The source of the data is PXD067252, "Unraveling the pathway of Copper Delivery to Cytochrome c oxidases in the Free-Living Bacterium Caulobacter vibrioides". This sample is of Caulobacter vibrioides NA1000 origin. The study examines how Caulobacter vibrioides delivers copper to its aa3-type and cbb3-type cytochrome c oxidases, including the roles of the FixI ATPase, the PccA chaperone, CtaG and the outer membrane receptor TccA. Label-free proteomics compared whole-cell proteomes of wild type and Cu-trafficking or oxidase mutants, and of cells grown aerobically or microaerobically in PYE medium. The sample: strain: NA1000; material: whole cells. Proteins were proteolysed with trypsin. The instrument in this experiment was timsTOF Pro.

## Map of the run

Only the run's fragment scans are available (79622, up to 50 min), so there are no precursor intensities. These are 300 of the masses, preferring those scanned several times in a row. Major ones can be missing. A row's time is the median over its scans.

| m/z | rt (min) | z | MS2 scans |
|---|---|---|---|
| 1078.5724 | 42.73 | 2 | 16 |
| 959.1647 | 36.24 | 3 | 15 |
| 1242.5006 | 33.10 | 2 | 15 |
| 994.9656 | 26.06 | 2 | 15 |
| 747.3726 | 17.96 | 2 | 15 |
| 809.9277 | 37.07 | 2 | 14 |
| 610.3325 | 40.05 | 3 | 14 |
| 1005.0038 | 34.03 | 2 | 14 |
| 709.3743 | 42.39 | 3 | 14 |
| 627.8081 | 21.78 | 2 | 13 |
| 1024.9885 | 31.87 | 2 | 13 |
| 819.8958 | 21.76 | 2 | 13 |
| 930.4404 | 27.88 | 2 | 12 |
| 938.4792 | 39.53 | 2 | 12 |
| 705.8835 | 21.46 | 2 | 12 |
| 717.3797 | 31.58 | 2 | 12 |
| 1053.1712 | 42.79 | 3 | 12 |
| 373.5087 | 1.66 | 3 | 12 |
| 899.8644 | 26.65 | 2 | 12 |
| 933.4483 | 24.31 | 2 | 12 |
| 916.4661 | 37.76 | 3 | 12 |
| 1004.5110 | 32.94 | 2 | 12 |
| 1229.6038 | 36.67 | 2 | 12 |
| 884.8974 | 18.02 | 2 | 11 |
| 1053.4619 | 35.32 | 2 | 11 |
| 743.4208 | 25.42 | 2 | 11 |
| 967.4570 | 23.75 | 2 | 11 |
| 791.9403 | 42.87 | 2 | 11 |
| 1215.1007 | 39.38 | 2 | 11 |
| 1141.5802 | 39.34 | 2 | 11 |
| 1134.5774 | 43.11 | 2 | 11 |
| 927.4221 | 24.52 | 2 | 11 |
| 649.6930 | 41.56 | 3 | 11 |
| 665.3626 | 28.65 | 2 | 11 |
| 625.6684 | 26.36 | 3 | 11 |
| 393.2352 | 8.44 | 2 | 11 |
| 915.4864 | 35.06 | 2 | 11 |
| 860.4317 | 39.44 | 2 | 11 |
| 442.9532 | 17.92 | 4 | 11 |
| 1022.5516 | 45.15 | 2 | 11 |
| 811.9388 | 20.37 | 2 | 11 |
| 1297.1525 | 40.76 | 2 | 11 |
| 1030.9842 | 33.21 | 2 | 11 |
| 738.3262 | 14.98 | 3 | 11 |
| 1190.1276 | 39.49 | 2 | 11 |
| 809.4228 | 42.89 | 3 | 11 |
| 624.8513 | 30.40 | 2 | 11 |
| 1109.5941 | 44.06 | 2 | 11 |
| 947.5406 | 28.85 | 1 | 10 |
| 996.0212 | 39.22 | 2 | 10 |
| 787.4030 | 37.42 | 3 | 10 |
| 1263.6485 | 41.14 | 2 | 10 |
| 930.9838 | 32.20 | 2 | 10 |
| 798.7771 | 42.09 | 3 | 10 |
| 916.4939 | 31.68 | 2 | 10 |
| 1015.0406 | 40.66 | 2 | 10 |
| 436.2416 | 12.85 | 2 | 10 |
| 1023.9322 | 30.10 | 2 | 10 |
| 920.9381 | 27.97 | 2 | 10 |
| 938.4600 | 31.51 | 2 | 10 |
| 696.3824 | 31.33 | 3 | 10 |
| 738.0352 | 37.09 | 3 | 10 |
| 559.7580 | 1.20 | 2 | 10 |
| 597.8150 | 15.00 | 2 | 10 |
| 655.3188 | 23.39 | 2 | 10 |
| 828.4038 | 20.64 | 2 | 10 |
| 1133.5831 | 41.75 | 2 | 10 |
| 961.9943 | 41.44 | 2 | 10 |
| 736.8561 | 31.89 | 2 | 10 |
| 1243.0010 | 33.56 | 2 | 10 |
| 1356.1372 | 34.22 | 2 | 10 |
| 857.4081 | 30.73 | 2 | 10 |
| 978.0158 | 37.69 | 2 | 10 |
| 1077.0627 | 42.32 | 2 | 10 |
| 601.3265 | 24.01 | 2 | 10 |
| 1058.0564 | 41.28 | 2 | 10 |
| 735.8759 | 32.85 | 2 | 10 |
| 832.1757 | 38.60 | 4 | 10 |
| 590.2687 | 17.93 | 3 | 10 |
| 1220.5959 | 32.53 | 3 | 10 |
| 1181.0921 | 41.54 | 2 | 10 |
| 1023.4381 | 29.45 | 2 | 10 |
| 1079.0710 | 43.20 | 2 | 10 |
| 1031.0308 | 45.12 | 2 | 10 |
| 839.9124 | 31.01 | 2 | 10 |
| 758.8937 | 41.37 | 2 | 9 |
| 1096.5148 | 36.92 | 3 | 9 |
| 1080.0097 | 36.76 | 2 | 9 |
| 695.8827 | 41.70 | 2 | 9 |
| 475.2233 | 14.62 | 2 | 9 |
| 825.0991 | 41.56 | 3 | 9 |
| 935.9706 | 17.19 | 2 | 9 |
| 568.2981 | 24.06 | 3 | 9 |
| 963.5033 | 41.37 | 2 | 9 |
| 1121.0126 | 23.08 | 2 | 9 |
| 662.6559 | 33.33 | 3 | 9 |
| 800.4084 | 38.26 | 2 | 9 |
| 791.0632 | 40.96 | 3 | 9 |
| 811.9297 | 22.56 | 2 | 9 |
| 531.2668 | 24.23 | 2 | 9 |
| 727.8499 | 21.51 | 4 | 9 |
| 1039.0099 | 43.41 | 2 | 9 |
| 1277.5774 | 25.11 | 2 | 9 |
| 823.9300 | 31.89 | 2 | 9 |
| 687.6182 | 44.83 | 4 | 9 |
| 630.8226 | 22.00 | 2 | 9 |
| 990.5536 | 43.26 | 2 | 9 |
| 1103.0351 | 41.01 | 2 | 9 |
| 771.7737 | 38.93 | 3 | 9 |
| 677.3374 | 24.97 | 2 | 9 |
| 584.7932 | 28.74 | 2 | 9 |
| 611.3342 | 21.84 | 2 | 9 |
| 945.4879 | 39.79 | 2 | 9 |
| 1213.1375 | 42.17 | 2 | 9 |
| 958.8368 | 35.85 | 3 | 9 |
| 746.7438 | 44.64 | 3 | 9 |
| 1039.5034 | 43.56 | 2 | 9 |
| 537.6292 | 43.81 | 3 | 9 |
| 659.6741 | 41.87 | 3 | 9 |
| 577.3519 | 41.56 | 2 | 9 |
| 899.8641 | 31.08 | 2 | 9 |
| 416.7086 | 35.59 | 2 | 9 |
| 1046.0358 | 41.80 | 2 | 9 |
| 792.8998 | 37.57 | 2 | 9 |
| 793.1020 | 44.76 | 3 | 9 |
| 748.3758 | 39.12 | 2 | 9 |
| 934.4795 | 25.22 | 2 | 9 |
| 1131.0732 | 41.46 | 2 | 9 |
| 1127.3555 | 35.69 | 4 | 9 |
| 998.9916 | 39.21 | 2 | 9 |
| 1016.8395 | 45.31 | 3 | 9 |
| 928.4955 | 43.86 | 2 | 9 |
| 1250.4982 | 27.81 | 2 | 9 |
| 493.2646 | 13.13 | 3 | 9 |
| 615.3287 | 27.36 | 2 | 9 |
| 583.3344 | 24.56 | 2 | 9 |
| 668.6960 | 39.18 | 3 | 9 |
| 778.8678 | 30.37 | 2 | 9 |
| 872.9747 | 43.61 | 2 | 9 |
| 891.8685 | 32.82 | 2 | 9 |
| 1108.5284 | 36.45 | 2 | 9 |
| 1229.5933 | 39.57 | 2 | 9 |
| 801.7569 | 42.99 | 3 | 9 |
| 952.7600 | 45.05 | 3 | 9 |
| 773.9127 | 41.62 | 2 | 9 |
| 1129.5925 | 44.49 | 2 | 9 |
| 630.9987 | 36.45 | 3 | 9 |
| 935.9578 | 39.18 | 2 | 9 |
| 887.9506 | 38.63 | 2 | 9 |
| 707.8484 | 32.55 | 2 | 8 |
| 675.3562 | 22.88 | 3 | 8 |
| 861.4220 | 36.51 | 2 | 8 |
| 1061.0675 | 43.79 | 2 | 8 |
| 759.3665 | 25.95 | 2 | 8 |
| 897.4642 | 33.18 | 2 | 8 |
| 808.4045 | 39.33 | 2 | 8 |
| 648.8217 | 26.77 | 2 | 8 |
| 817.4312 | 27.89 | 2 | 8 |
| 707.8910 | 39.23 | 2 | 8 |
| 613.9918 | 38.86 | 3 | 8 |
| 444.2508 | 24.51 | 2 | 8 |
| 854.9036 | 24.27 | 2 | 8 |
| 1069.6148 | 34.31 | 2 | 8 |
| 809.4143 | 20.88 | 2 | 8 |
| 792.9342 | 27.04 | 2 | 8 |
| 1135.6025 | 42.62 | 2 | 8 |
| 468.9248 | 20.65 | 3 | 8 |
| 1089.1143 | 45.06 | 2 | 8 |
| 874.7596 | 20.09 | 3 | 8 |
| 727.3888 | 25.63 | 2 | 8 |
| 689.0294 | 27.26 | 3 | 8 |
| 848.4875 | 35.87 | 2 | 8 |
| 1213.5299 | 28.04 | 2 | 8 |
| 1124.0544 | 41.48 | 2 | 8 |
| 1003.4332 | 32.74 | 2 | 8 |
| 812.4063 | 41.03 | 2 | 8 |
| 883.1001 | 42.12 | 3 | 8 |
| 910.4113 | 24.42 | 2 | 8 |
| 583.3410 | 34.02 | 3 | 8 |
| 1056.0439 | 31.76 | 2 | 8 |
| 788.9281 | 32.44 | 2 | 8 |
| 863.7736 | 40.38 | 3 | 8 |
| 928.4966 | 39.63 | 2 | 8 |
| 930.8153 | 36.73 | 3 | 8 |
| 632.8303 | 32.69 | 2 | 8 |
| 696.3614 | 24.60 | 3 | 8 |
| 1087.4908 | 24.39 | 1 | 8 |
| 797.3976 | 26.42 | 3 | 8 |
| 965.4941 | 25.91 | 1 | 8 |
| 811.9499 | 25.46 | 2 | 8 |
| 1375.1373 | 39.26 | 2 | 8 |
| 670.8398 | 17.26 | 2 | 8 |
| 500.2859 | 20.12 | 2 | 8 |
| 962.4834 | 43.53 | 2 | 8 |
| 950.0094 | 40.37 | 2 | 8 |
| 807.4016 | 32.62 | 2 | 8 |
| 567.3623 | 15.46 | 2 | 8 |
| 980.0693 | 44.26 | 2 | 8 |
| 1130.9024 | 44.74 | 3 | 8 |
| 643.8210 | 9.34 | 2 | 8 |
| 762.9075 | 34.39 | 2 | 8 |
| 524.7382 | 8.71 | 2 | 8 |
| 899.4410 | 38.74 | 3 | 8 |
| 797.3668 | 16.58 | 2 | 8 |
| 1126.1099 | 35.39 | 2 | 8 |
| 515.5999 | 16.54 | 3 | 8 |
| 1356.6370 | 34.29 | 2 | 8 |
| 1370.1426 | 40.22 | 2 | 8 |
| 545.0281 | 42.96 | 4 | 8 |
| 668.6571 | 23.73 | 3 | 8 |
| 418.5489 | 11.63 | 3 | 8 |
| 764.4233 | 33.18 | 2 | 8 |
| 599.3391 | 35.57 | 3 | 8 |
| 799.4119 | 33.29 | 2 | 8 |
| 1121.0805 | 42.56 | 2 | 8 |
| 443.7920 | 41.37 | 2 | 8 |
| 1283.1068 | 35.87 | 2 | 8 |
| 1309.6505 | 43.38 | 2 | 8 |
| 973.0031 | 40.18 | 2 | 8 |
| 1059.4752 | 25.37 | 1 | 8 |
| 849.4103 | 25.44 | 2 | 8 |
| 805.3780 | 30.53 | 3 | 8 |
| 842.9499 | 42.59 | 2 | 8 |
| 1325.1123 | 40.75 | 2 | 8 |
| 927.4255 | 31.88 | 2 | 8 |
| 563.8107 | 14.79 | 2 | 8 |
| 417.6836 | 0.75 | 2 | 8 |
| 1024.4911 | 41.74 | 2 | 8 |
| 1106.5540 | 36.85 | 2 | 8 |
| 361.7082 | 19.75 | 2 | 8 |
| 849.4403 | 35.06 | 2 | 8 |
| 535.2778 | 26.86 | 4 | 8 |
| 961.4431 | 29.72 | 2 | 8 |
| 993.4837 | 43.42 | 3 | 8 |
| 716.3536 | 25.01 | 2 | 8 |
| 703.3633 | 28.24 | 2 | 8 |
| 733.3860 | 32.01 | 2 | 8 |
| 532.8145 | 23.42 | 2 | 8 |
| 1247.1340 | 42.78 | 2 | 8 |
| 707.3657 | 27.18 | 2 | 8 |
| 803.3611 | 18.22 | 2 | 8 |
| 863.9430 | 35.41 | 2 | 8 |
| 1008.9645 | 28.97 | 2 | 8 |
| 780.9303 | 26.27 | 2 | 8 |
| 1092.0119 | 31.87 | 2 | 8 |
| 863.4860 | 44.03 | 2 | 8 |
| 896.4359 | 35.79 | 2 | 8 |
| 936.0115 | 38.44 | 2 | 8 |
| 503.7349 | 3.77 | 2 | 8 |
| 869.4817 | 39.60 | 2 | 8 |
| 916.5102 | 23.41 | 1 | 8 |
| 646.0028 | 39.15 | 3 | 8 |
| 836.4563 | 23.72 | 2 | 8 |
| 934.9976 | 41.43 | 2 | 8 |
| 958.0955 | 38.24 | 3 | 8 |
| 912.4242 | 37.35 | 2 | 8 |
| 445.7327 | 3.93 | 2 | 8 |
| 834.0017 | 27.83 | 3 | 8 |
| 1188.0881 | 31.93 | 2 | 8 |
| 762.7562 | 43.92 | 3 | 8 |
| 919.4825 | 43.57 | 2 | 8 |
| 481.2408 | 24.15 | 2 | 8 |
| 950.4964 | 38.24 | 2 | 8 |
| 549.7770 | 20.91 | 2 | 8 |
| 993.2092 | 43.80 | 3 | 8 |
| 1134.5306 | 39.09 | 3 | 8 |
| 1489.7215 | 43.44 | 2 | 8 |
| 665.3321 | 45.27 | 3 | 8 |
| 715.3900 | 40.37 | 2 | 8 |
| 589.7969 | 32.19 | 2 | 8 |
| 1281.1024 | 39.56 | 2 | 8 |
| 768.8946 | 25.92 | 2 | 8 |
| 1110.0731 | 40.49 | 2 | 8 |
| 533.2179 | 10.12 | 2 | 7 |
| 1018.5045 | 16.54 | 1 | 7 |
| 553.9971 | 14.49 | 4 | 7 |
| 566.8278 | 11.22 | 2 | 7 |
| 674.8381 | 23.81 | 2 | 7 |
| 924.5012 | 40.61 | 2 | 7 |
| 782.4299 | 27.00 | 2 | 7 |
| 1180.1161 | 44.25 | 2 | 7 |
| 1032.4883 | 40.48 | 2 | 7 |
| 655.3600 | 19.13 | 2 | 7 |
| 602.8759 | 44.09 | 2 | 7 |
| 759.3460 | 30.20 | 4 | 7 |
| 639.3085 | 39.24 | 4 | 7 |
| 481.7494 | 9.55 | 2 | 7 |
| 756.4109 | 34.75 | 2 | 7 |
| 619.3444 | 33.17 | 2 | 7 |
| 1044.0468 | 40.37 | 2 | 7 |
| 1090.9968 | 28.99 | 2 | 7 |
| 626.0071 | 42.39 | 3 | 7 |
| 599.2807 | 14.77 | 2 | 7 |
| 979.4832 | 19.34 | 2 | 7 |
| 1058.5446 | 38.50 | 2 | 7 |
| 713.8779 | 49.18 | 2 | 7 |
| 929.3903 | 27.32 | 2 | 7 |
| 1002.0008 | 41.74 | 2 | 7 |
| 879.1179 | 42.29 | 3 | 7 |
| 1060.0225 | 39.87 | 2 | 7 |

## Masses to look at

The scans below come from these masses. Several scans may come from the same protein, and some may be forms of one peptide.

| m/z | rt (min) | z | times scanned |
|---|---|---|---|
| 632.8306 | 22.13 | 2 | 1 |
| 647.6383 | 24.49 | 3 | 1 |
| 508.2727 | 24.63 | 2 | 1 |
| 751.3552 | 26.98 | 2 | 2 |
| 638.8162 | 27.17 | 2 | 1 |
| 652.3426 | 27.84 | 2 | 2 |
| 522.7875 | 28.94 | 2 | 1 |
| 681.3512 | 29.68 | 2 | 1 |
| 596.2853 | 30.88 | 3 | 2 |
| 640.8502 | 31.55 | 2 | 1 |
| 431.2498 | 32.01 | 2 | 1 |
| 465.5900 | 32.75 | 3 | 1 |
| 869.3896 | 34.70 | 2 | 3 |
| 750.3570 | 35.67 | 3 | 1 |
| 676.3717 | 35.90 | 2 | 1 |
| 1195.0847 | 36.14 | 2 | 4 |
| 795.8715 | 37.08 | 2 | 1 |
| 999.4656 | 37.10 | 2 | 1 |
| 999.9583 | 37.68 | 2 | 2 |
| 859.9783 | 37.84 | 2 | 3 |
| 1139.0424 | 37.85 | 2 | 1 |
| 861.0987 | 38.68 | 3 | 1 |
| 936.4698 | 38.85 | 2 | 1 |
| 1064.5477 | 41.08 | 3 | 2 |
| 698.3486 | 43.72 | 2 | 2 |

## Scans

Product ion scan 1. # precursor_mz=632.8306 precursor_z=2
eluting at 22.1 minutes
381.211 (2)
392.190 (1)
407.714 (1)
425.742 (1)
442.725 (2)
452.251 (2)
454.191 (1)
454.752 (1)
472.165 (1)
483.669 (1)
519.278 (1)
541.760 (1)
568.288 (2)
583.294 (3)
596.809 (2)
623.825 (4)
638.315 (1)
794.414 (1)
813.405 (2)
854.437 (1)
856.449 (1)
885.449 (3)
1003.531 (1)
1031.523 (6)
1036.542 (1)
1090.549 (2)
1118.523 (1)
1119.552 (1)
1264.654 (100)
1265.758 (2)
Proposed peptide: VEELRGEAFSK, confident
Protein: TonB-dependent receptor protein (CCNA_00224, A0A0H3C698)
Ions assigned: 381.211 (y3), 442.725 (b8^2+), 452.251 (y4), 583.294 (y10^2+), 623.825 (parent-18^2+), 638.315 (y6), 794.414 (y7), 813.405 (b7), 1031.523 (b9), 1036.542 (y9), 1264.654 (parent)

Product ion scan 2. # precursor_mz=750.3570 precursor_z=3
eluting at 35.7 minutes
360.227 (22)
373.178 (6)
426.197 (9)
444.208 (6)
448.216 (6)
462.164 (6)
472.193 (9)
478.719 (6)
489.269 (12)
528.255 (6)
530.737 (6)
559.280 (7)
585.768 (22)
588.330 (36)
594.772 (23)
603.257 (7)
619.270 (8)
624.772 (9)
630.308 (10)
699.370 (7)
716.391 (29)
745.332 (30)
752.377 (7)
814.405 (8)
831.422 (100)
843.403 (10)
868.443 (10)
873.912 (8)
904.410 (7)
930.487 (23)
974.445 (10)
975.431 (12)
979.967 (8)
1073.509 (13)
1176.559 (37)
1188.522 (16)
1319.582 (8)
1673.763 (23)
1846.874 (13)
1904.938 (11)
Proposed peptide: ADGTVSKEDAVDMVDQVEGGVK, confident
Protein: TonB-dependent receptor SucA (CCNA_01194, A0A0H3C7C3)
Ions assigned: 360.227 (y4), 426.197 (b5-18), 444.208 (b5), 478.719 (b10-18^2+), 489.269 (y5), 528.255 (b11-18^2+), 585.768 (b12-18^2+), 588.330 (y6), 594.772 (b12^2+), 699.370 (y7-17), 716.391 (y7), 814.405 (y8-17), 831.422 (y8), 930.487 (y9), 974.445 (b10), 1073.509 (b11), 1176.559 (y11), 1188.522 (b12), 1319.582 (b13), 1904.938 (y18)

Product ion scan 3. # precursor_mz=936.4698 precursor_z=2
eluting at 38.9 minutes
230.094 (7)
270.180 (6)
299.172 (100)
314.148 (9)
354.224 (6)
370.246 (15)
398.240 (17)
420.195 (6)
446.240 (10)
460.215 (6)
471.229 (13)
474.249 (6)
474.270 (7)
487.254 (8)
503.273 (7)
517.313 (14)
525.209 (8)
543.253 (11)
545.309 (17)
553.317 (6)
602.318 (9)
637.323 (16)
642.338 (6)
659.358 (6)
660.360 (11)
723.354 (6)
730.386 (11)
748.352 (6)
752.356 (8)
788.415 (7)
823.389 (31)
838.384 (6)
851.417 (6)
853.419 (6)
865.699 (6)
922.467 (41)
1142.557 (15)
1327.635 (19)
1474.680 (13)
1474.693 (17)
Proposed peptide: AVQVFGGAGYVADYGIER, confident
Protein: Acyl-CoA dehydrogenase, short-chain specific (CCNA_00436, A0A0H3C4N6)
Ions assigned: 299.172 (b3), 370.246 (a4), 398.240 (b4), 474.270 (y4), 517.313 (a5), 545.309 (b5), 602.318 (b6), 637.323 (y5), 659.358 (b7), 730.386 (b8), 752.356 (y6), 823.389 (y7), 851.417 (y16^2+), 922.467 (y8), 1142.557 (y10), 1327.635 (y13), 1474.693 (y14)

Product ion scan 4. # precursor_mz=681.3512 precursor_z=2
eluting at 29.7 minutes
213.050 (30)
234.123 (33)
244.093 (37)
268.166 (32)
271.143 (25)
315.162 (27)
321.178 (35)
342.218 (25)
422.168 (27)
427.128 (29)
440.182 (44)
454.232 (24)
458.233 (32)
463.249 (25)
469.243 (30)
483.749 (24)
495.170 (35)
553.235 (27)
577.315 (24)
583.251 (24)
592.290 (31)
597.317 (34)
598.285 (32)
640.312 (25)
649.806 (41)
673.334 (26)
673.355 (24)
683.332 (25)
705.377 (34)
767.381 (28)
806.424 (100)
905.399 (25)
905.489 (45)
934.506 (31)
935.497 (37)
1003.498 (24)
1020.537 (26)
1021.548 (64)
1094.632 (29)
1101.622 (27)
Proposed peptide: DAGVNVTLEAASSK, confident
Protein: Acyl-CoA dehydrogenase, short-chain specific (CCNA_00436, A0A0H3C4N6)
Ions assigned: 244.093 (b3), 321.178 (y3), 440.182 (b5-17), 463.249 (y5), 592.290 (y6), 705.377 (y7), 806.424 (y8), 905.489 (y9)

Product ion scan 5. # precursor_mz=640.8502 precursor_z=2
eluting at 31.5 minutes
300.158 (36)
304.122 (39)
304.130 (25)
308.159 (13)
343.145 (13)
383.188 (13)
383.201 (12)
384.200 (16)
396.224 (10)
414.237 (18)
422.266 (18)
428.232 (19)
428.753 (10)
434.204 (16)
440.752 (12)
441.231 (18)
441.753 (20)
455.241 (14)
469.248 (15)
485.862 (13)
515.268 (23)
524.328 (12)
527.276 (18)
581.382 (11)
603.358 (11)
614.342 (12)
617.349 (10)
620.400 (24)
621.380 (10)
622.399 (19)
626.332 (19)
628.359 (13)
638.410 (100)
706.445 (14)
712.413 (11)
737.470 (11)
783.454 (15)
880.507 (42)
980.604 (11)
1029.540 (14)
Proposed peptide: DALTPAVVGNAPR, fairly confident
Protein: TonB-dependent receptor SucA (CCNA_01194, A0A0H3C7C3)
Ions assigned: 300.158 (b3), 712.413 (y7), 783.454 (y8), 880.507 (y9)

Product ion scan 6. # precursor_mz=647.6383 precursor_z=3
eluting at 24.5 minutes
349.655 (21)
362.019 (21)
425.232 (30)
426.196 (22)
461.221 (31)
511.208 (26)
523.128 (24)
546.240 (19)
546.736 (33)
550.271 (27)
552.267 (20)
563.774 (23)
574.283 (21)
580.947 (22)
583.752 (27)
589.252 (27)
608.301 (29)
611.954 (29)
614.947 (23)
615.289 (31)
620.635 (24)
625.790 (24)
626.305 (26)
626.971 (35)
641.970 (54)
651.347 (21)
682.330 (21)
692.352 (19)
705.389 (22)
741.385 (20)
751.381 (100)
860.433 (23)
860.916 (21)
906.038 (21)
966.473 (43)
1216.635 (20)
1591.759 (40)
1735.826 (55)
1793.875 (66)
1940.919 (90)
Proposed peptide: M[Oxidation]GQQGAHIHDVTFDNVR, fairly confident
Protein: Acyl-CoA dehydrogenase, short-chain specific (CCNA_00436, A0A0H3C4N6)
Ions assigned: 546.240 (b10^2+), 608.301 (y10^2+), 626.305 (parent-64^3+), 641.970 (parent-17^3+), 751.381 (y6), 1591.759 (y14-17), 1793.875 (y16)

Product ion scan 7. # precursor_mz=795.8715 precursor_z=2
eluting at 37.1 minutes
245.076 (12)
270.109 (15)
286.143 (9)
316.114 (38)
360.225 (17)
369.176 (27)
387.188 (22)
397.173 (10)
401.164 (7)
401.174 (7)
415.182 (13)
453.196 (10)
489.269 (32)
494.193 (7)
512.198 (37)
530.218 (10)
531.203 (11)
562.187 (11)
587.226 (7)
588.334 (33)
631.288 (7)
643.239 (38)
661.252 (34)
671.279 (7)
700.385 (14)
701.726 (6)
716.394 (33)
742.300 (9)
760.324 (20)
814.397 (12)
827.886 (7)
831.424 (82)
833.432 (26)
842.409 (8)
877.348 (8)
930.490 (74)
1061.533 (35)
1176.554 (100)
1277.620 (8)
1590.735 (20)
Against scan 2, this peptide measures about 658.32 Da lighter. The peaks in common include scan 2's y4, y5, y6, y7, y8, y9 and y11. Moved by the same mass: scan 2's b11 to 415.182 (b4 here), b13 to 661.252 (b6 here).
Proposed peptide: EDAVDMVDQVEGGVK, confident
Protein: TonB-dependent receptor SucA (CCNA_01194, A0A0H3C7C3)
Ions assigned: 245.076 (b2), 286.143 (DAV internal), 316.114 (b3), 360.225 (y4), 387.188 (a4), 397.173 (b4-18), 401.164 (DAVD internal), 415.182 (b4), 489.269 (y5), 512.198 (b5-18), 530.218 (b5), 588.334 (y6), 643.239 (b6-18), 661.252 (b6), 716.394 (y7), 742.300 (b7-18), 760.324 (b7), 814.397 (y8-17), 831.424 (y8), 930.490 (y9), 1061.533 (y10), 1176.554 (y11), 1590.735 (parent)

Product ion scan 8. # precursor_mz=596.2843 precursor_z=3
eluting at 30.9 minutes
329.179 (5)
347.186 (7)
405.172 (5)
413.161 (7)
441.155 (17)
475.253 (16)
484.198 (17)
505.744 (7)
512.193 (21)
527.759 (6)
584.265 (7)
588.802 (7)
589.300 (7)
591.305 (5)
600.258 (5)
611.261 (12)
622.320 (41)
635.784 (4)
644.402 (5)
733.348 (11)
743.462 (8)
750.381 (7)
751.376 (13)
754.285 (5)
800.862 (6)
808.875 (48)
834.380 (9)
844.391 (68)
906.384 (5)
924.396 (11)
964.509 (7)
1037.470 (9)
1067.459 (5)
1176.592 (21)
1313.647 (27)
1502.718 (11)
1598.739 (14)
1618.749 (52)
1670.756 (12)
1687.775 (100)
Proposed peptide: VADGMHPDTLQFGAEAK, confident
Protein: TonB-dependent receptor SucA (CCNA_01194, A0A0H3C7C3)
Ions assigned: 329.179 (y3-18), 441.155 (DGMH internal), 475.253 (y5), 588.802 (y11^2+), 589.300 (y11^2+ isotope), 611.261 (b6), 622.320 (y6), 733.348 (y7-17), 750.381 (y7), 808.875 (y15^2+), 844.391 (y16^2+), 906.384 (b9-18), 924.396 (b9), 964.509 (y9), 1037.470 (b10), 1176.592 (y11), 1313.647 (y12), 1598.739 (y15-18), 1670.756 (y16-17), 1687.775 (y16)

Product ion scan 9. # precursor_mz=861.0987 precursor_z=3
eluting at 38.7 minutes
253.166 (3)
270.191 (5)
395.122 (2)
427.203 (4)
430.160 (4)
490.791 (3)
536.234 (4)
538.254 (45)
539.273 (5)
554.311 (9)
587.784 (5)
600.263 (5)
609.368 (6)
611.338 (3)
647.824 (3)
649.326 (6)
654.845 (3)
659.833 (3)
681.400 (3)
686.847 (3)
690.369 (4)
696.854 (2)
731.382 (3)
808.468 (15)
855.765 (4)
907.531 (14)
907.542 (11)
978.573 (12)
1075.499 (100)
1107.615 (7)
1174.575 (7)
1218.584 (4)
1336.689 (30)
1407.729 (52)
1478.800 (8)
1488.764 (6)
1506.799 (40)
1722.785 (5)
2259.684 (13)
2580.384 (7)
Proposed peptide: LRPIEAQVAENDAVPDDVIEEMK, confident
Protein: Acyl-CoA dehydrogenase, short-chain specific (CCNA_00436, A0A0H3C4N6)
Ions assigned: 253.166 (b2-17), 270.191 (b2), 430.160 (AEND internal), 536.234 (y4), 538.254 (y9^2+), 554.311 (b10^2+), 587.784 (y10^2+), 609.368 (b5), 611.338 (b11^2+), 649.326 (y5), 659.833 (b12-18^2+), 808.468 (b7), 907.531 (b8), 978.573 (b9), 1075.499 (y9), 1107.615 (b10), 1174.575 (y10), 1336.689 (b12), 1407.729 (b13), 1478.800 (a14), 1488.764 (b14-18), 1506.799 (b14)

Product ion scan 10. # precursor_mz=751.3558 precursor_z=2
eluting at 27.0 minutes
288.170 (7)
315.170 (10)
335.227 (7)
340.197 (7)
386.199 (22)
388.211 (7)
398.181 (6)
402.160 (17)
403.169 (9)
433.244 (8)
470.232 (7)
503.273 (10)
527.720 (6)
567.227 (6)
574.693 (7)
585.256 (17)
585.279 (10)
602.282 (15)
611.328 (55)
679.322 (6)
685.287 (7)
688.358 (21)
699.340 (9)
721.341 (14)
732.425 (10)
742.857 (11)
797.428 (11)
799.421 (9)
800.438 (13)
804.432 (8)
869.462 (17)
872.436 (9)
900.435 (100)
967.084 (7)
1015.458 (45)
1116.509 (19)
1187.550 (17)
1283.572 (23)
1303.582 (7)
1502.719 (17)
Proposed peptide: TVNATDPDANAWAR, confident
Protein: HAD superfamily phophatase (CCNA_00244, A0A0H3C4T3)
Ions assigned: 315.170 (b3), 386.199 (b4), 470.232 (b5-17), 503.273 (y4), 585.256 (b6-17), 585.279 (y11-18^2+), 602.282 (b6), 688.358 (y6), 699.340 (b7), 900.435 (y8), 1015.458 (y9), 1116.509 (y10), 1187.550 (y11), 1283.572 (y12-18)

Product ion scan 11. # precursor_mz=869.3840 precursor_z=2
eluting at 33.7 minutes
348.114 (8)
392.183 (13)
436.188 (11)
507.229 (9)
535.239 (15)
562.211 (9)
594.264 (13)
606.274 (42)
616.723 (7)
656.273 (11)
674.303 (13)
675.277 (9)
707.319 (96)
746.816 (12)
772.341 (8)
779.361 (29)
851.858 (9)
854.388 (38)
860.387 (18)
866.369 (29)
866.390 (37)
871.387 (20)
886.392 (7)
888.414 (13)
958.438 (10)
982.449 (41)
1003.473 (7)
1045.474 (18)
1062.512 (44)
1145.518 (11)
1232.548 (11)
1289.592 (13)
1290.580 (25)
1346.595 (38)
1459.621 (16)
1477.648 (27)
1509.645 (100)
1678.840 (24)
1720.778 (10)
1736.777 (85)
Proposed peptide: DLYGGSYQFTATDGDK, confident
Protein: TonB-dependent receptor protein (CCNA_00224, A0A0H3C698)
Ions assigned: 392.183 (b3), 535.239 (y5), 606.274 (y6), 707.319 (y7), 746.816 (y14-17^2+), 854.388 (y8), 860.387 (parent-18^2+), 866.369 (b8-18), 982.449 (y9), 1145.518 (y10), 1232.548 (y11), 1346.595 (y13), 1459.621 (b14-17), 1509.645 (y14)

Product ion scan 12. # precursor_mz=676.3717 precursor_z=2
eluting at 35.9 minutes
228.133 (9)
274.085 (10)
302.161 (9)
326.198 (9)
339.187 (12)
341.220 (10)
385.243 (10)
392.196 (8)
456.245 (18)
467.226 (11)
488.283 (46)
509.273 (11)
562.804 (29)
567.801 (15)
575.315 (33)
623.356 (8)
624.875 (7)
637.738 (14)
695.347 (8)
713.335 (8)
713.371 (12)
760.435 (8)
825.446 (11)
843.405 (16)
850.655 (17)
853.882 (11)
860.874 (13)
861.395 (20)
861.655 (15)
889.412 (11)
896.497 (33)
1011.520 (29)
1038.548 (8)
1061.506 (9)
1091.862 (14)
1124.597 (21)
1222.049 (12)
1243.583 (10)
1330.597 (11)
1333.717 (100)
Proposed peptide: QVLDALHSLEAR, confident
Protein: 2-amino-4-hydroxy-6-hydroxymethyldihydropteridine pyrophosphokinase (CCNA_01620, A0A0H3C8J4)
Ions assigned: 228.133 (b2), 341.220 (b3), 456.245 (b4), 467.226 (HSLE internal), 488.283 (y4), 509.273 (b5-18), 562.804 (y10^2+), 575.315 (y5), 695.347 (y6-17), 825.446 (y7), 896.497 (y8), 1011.520 (y9), 1124.597 (y10)

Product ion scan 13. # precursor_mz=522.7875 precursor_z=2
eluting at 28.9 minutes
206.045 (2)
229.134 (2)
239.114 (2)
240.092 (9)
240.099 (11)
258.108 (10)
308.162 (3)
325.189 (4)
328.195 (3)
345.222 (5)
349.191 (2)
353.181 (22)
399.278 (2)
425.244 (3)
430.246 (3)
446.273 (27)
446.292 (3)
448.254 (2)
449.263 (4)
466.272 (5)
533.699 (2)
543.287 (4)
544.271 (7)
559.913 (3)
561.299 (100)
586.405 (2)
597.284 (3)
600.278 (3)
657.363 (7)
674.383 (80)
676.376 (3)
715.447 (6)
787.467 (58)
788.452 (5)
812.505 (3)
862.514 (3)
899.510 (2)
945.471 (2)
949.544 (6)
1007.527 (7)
Proposed peptide: EQLIDTVAR, confident
Protein: Acyl-CoA dehydrogenase, short-chain specific (CCNA_00436, A0A0H3C4N6)
Ions assigned: 240.099 (b2-18), 258.108 (b2), 328.195 (y3-17), 345.222 (y3), 353.181 (b3-18), 446.273 (y4), 449.263 (y8-18^2+), 543.287 (y5-18), 544.271 (y5-17), 561.299 (y5), 674.383 (y6), 787.467 (y7)

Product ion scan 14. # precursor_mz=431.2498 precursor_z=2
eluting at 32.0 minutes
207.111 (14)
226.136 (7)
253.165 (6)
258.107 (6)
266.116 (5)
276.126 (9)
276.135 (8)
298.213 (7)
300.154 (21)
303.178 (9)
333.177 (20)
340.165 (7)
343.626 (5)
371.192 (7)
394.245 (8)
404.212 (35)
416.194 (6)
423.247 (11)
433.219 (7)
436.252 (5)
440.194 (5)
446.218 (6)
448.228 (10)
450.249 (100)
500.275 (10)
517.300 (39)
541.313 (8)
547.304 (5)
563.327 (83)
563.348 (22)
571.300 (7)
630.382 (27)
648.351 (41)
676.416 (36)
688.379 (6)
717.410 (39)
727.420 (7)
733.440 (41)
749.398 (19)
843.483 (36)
Proposed peptide: QGLLFQR, confident
Protein: histidine kinase (CCNA_02715, A0A0H3CBC1)
Ions assigned: 303.178 (y2), 394.245 (b4-18), 433.219 (y3-17), 450.249 (y3), 541.313 (b5-18), 563.327 (y4), 676.416 (y5), 733.440 (y6)

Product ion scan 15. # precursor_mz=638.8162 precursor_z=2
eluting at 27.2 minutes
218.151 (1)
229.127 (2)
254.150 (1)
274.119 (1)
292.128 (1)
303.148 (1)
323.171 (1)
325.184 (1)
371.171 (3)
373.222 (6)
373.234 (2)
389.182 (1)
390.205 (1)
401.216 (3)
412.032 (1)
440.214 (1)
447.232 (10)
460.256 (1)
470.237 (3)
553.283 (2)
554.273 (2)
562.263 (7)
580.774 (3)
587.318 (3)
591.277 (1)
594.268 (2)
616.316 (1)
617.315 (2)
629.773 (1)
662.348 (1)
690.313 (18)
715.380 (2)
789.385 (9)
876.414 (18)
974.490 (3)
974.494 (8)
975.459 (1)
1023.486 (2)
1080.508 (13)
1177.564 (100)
Proposed peptide: VPGFSVQDGSGAR, confident
Protein: TonB-dependent receptor protein (CCNA_00224, A0A0H3C698)
Ions assigned: 229.127 (y2-17), 254.150 (b3), 274.119 (GFS-18 internal), 292.128 (GFS internal), 373.222 (a4), 389.182 (PGFS internal), 390.205 (y4), 401.216 (b4), 447.232 (y5), 470.237 (b5-18), 562.263 (y6), 580.774 (y12-17^2+), 587.318 (b6), 690.313 (y7), 715.380 (b7), 789.385 (y8), 876.414 (y9), 1023.486 (y10), 1080.508 (y11), 1177.564 (y12)

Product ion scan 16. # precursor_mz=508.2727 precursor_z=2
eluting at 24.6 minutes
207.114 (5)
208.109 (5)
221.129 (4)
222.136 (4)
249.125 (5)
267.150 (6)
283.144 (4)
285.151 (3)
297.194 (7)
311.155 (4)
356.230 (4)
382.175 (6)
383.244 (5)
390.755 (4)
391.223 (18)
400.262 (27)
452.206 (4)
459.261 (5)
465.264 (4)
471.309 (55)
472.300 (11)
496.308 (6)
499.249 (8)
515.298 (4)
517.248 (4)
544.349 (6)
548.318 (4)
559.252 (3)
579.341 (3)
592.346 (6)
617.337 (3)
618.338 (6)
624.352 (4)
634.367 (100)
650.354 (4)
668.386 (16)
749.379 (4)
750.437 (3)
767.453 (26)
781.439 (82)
Proposed peptide: SFFYAKPR, confident
Protein: TonB-dependent receptor protein (CCNA_00224, A0A0H3C698)
Ions assigned: 207.114 (a2), 297.194 (AKP internal), 382.175 (b3), 383.244 (y3-17), 391.223 (y6^2+), 400.262 (y3), 471.309 (y4), 617.337 (y5-17), 634.367 (y5), 781.439 (y6)

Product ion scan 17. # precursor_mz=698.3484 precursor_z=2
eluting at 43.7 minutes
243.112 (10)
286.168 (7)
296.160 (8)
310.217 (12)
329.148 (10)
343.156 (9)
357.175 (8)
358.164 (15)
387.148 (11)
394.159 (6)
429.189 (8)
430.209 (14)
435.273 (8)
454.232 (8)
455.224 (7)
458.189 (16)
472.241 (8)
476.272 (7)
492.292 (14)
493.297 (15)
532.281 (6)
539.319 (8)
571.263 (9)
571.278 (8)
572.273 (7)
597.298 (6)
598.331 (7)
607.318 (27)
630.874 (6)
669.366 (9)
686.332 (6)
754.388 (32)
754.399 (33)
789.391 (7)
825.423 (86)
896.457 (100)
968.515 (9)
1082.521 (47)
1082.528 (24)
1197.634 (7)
Proposed peptide: AEIDAAAFDGLFR, confident
Protein: HAD superfamily phophatase (CCNA_00244, A0A0H3C4T3)
Ions assigned: 296.160 (b3-18), 329.148 (DAAA internal), 435.273 (y3), 492.292 (y4), 571.278 (b6), 607.318 (y5), 754.388 (y6), 825.423 (y7), 896.457 (y8), 1082.528 (y10)

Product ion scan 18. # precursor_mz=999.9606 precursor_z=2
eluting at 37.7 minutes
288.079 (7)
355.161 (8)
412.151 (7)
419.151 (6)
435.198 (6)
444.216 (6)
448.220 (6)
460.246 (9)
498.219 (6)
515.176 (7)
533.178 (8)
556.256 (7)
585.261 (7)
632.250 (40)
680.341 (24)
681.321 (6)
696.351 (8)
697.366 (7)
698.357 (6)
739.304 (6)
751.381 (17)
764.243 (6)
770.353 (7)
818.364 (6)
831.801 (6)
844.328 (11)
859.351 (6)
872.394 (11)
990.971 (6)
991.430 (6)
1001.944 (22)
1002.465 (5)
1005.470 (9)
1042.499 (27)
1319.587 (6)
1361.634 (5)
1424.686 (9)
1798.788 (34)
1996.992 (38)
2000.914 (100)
Proposed peptide: VTGSN[Deamidated]GDPDIGSFAGYDIGR, fairly confident
Protein: TonB-dependent receptor SucA (CCNA_01194, A0A0H3C7C3)
Ions assigned: 460.246 (y4), 632.250 (b7), 680.341 (y6), 751.381 (y7), 770.353 (y15^2+), 844.328 (b9), 991.430 (parent-17^2+), 1042.499 (y10), 1319.587 (b14), 1798.788 (y18)

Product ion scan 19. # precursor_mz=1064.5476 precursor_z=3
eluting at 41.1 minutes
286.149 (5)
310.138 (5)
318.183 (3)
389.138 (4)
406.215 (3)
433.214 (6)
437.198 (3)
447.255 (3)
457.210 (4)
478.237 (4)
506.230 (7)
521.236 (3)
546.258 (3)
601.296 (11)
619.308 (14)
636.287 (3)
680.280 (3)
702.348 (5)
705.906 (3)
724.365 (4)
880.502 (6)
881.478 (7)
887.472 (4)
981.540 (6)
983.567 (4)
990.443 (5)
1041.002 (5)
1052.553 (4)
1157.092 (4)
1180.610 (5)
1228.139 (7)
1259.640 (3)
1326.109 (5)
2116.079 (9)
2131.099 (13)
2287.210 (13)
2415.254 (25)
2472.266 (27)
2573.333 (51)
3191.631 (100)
Proposed peptide: IGDFSVTGGATYTDAVIDKDALTPAVVGNAPR, tentative
Protein: TonB-dependent receptor SucA (CCNA_01194, A0A0H3C7C3), if the peptide is right
Ions assigned: 433.214 (b4), 601.296 (b6-18), 619.308 (b6), 702.348 (b7-18), 880.502 (y9), 981.540 (y10), 1041.002 (b21-17^2+), 1228.139 (y25-17^2+), 2287.210 (y22), 2415.254 (y24), 2472.266 (y25), 2573.333 (y26), 3191.631 (parent)

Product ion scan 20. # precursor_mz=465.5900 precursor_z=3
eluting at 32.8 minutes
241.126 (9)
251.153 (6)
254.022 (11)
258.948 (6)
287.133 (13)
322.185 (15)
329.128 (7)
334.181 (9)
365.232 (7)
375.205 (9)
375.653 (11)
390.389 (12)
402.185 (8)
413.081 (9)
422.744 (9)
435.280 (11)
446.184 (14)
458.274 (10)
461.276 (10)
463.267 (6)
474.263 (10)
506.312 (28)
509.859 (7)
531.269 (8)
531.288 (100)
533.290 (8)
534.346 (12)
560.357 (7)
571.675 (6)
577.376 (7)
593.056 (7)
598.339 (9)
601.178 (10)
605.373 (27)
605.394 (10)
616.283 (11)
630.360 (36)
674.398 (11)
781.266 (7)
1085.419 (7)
Proposed peptide: LHIAAVC[Carbamidomethyl]VGVAER, confident
Protein: Acyl-CoA dehydrogenase, short-chain specific (CCNA_00436, A0A0H3C4N6)
Ions assigned: 251.153 (b2), 287.133 (y2-17), 375.205 (y3), 402.185 (AAVC[Carbamidomethyl] internal), 474.263 (y4), 506.312 (b5), 531.288 (y5), 605.373 (b6), 630.360 (y6)

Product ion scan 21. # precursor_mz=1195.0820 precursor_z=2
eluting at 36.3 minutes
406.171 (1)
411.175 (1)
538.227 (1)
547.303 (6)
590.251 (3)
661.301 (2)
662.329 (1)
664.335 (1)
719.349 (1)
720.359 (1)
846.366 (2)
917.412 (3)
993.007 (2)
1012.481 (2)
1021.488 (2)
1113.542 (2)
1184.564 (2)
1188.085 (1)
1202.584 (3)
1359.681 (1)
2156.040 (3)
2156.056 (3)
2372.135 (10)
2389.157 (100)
Proposed peptide: YANGPSAGQAITAPGSLNGN[Deamidated]GLAMR, fairly confident
Protein: TonB-dependent receptor SucA (CCNA_01194, A0A0H3C7C3)
Ions assigned: 406.171 (b4), 547.303 (y5), 590.251 (b6), 661.301 (b7), 662.329 (y6), 719.349 (y7), 846.366 (b9), 917.412 (b10), 1012.481 (b11-18), 1113.542 (y24^2+), 1184.564 (b13-18), 1202.584 (b13), 1359.681 (y14), 2389.157 (parent)

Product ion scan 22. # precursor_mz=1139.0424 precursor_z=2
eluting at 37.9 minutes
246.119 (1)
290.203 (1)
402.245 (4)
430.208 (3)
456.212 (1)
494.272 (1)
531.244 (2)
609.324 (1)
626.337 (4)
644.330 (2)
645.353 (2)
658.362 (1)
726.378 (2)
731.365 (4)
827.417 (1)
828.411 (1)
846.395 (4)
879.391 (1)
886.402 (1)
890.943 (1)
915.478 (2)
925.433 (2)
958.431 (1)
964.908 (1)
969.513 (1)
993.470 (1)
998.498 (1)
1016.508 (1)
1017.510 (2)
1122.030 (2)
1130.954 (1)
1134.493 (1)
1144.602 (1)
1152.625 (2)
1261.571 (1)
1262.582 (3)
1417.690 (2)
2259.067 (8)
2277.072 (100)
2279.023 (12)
Proposed peptide: SWGVTLSDGIGSSDSNGPGTNIR, fairly confident
Protein: TonB-dependent receptor protein (CCNA_00224, A0A0H3C698)
Ions assigned: 246.119 (a2), 402.245 (y3), 430.208 (b4), 626.337 (b6-18), 644.330 (b6), 731.365 (b7), 846.395 (b8), 915.478 (y9), 993.470 (y21-18^2+), 998.498 (b10-18), 1016.508 (b10), 1017.510 (b10 isotope), 1261.571 (y13), 2277.072 (parent)

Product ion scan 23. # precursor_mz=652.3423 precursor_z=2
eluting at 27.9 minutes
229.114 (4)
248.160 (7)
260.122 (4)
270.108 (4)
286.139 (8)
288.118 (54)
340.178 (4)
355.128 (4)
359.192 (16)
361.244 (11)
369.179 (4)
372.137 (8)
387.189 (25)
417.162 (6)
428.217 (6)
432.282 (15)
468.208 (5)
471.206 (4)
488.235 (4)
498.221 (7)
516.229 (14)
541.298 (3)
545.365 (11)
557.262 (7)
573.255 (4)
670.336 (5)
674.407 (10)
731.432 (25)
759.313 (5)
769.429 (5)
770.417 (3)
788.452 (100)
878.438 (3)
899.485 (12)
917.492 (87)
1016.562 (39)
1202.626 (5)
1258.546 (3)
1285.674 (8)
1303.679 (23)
Proposed peptide: TGEVEGGEIALTK, confident
Protein: TonB-dependent receptor SucA (CCNA_01194, A0A0H3C7C3)
Ions assigned: 248.160 (y2), 260.122 (a3), 270.108 (b3-18), 286.139 (GEV internal), 288.118 (b3), 359.192 (a4), 361.244 (y3), 369.179 (b4-18), 387.189 (b4), 432.282 (y4), 488.235 (a5), 498.221 (b5-18), 516.229 (b5), 545.365 (y5), 573.255 (b6), 674.407 (y6), 731.432 (y7), 759.313 (b8), 788.452 (y8), 899.485 (y9-18), 917.492 (y9), 1016.562 (y10), 1202.626 (y12), 1303.679 (parent)

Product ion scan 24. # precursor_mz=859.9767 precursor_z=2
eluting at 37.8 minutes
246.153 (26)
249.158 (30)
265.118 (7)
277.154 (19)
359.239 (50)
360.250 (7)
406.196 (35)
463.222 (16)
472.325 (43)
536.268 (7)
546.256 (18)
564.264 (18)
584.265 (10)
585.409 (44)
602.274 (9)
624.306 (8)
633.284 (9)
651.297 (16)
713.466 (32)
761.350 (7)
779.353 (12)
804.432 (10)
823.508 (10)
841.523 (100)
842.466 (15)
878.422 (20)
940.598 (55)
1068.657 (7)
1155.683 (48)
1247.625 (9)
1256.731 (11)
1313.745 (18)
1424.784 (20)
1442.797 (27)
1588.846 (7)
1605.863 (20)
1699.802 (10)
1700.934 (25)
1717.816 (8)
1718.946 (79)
Proposed peptide: IYEGTSQVQQLIIAR, confident
Protein: Acyl-CoA dehydrogenase, short-chain specific (CCNA_00436, A0A0H3C4N6)
Ions assigned: 246.153 (y2), 249.158 (a2), 277.154 (b2), 359.239 (y3), 406.196 (b3), 463.222 (b4), 472.325 (y4), 536.268 (a5), 546.256 (b5-18), 564.264 (b5), 585.409 (y5), 633.284 (b6-18), 651.297 (b6), 713.466 (y6), 761.350 (b7-18), 779.353 (b7), 841.523 (y7), 878.422 (b8), 940.598 (y8), 1068.657 (y9), 1155.683 (y10), 1247.625 (b11), 1256.731 (y11), 1313.745 (y12), 1424.784 (y13-18), 1442.797 (y13), 1588.846 (y14-17), 1605.863 (y14), 1718.946 (parent)

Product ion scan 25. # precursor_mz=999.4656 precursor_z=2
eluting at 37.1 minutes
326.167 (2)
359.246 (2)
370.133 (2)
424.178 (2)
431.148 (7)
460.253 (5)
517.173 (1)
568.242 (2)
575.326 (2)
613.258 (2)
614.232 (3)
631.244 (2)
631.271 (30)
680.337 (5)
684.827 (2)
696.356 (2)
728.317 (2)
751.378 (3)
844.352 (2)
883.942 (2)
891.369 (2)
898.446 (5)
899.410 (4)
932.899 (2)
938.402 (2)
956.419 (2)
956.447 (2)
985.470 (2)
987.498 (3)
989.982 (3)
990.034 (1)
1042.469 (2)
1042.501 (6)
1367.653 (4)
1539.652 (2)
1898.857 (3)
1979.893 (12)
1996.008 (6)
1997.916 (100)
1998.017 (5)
Compared with scan 18, the neutral mass is about 0.99 Da lighter. The peaks in common include scan 18's y4, y6, y7 and y10. Shifted by that mass: scan 18's b7 to 631.271.
Proposed peptide: VTGSNGDPDIGSFAGYDIGR, confident
Protein: TonB-dependent receptor SucA (CCNA_01194, A0A0H3C7C3)
Ions assigned: 460.253 (y4), 613.258 (b7-18), 631.271 (b7), 680.337 (y6), 728.317 (b8), 751.378 (y7), 898.446 (y8), 899.410 (y18^2+), 985.470 (y9), 1042.501 (y10), 1367.653 (y13), 1898.857 (y19), 1997.916 (parent)

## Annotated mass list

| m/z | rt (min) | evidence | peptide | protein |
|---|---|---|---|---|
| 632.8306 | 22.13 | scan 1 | VEELRGEAFSK | TonB-dependent receptor protein (A0A0H3C698) |
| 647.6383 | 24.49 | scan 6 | M[Oxidation]GQQGAHIHDVTFDNVR | Acyl-CoA dehydrogenase, short-chain specific (A0A0H3C4N6) |
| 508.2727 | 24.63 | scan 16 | SFFYAKPR | TonB-dependent receptor protein (A0A0H3C698) |
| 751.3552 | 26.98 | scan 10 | TVNATDPDANAWAR | HAD superfamily phophatase (A0A0H3C4T3) |
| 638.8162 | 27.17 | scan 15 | VPGFSVQDGSGAR | TonB-dependent receptor protein (A0A0H3C698) |
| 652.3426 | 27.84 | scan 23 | TGEVEGGEIALTK | TonB-dependent receptor SucA (A0A0H3C7C3) |
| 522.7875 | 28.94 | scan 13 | EQLIDTVAR | Acyl-CoA dehydrogenase, short-chain specific (A0A0H3C4N6) |
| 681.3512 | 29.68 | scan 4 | DAGVNVTLEAASSK | Acyl-CoA dehydrogenase, short-chain specific (A0A0H3C4N6) |
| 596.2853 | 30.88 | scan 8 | VADGMHPDTLQFGAEAK | TonB-dependent receptor SucA (A0A0H3C7C3) |
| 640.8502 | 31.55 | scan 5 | DALTPAVVGNAPR | TonB-dependent receptor SucA (A0A0H3C7C3) |
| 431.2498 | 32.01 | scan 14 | QGLLFQR | histidine kinase (A0A0H3CBC1) |
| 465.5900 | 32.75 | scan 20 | LHIAAVC[Carbamidomethyl]VGVAER | Acyl-CoA dehydrogenase, short-chain specific (A0A0H3C4N6) |
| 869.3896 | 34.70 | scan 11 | DLYGGSYQFTATDGDK | TonB-dependent receptor protein (A0A0H3C698) |
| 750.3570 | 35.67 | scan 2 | ADGTVSKEDAVDMVDQVEGGVK | TonB-dependent receptor SucA (A0A0H3C7C3) |
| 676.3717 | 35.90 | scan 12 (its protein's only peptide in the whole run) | QVLDALHSLEAR | 2-amino-4-hydroxy-6-hydroxymethyldihydropteridine pyrophosphokinase (A0A0H3C8J4) (rests on one peptide) |
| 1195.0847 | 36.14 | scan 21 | YANGPSAGQAITAPGSLNGN[Deamidated]GLAMR | TonB-dependent receptor SucA (A0A0H3C7C3) |
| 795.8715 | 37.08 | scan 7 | EDAVDMVDQVEGGVK | TonB-dependent receptor SucA (A0A0H3C7C3) |
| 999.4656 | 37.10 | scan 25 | VTGSNGDPDIGSFAGYDIGR | TonB-dependent receptor SucA (A0A0H3C7C3) |
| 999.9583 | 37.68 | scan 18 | VTGSN[Deamidated]GDPDIGSFAGYDIGR | TonB-dependent receptor SucA (A0A0H3C7C3) |
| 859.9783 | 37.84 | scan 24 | IYEGTSQVQQLIIAR | Acyl-CoA dehydrogenase, short-chain specific (A0A0H3C4N6) |
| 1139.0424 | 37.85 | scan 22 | SWGVTLSDGIGSSDSNGPGTNIR | TonB-dependent receptor protein (A0A0H3C698) |
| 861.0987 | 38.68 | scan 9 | LRPIEAQVAENDAVPDDVIEEMK | Acyl-CoA dehydrogenase, short-chain specific (A0A0H3C4N6) |
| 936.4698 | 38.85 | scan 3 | AVQVFGGAGYVADYGIER | Acyl-CoA dehydrogenase, short-chain specific (A0A0H3C4N6) |
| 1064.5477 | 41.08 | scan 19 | IGDFSVTGGATYTDAVIDKDALTPAVVGNAPR (uncertain) | TonB-dependent receptor SucA (A0A0H3C7C3), if the peptide is right |
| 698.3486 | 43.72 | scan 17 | AEIDAAAFDGLFR | HAD superfamily phophatase (A0A0H3C4T3) |

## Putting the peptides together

- Scans 1, 11, 15, 16 and 22: 5 peptides of TonB-dependent receptor protein (CCNA_00224, A0A0H3C698). These scans cover residues 64-76, 159-197, 374-384 and 417-424 of its 681 residues.
- Scans 2, 5, 7, 8, 18, 21, 23 and 25: 7 peptides of TonB-dependent receptor SucA (CCNA_01194, A0A0H3C7C3). These scans cover residues 172-184, 266-285, 310-326, 374-398, 610-631 and 697-709 of its 817 residues. Scan 19 may belong here too.
- Scans 3, 4, 6, 9, 13, 20 and 24: 7 peptides of Acyl-CoA dehydrogenase, short-chain specific (CCNA_00436, A0A0H3C4N6). These scans cover residues 9-17, 23-45, 202-218, 244-256, 307-320, 334-351 and 361-375 of its 382 residues.
- Scans 10 and 17: 2 peptides of HAD superfamily phophatase (CCNA_00244, A0A0H3C4T3). These scans cover residues 38-51 and 55-67 of its 213 residues.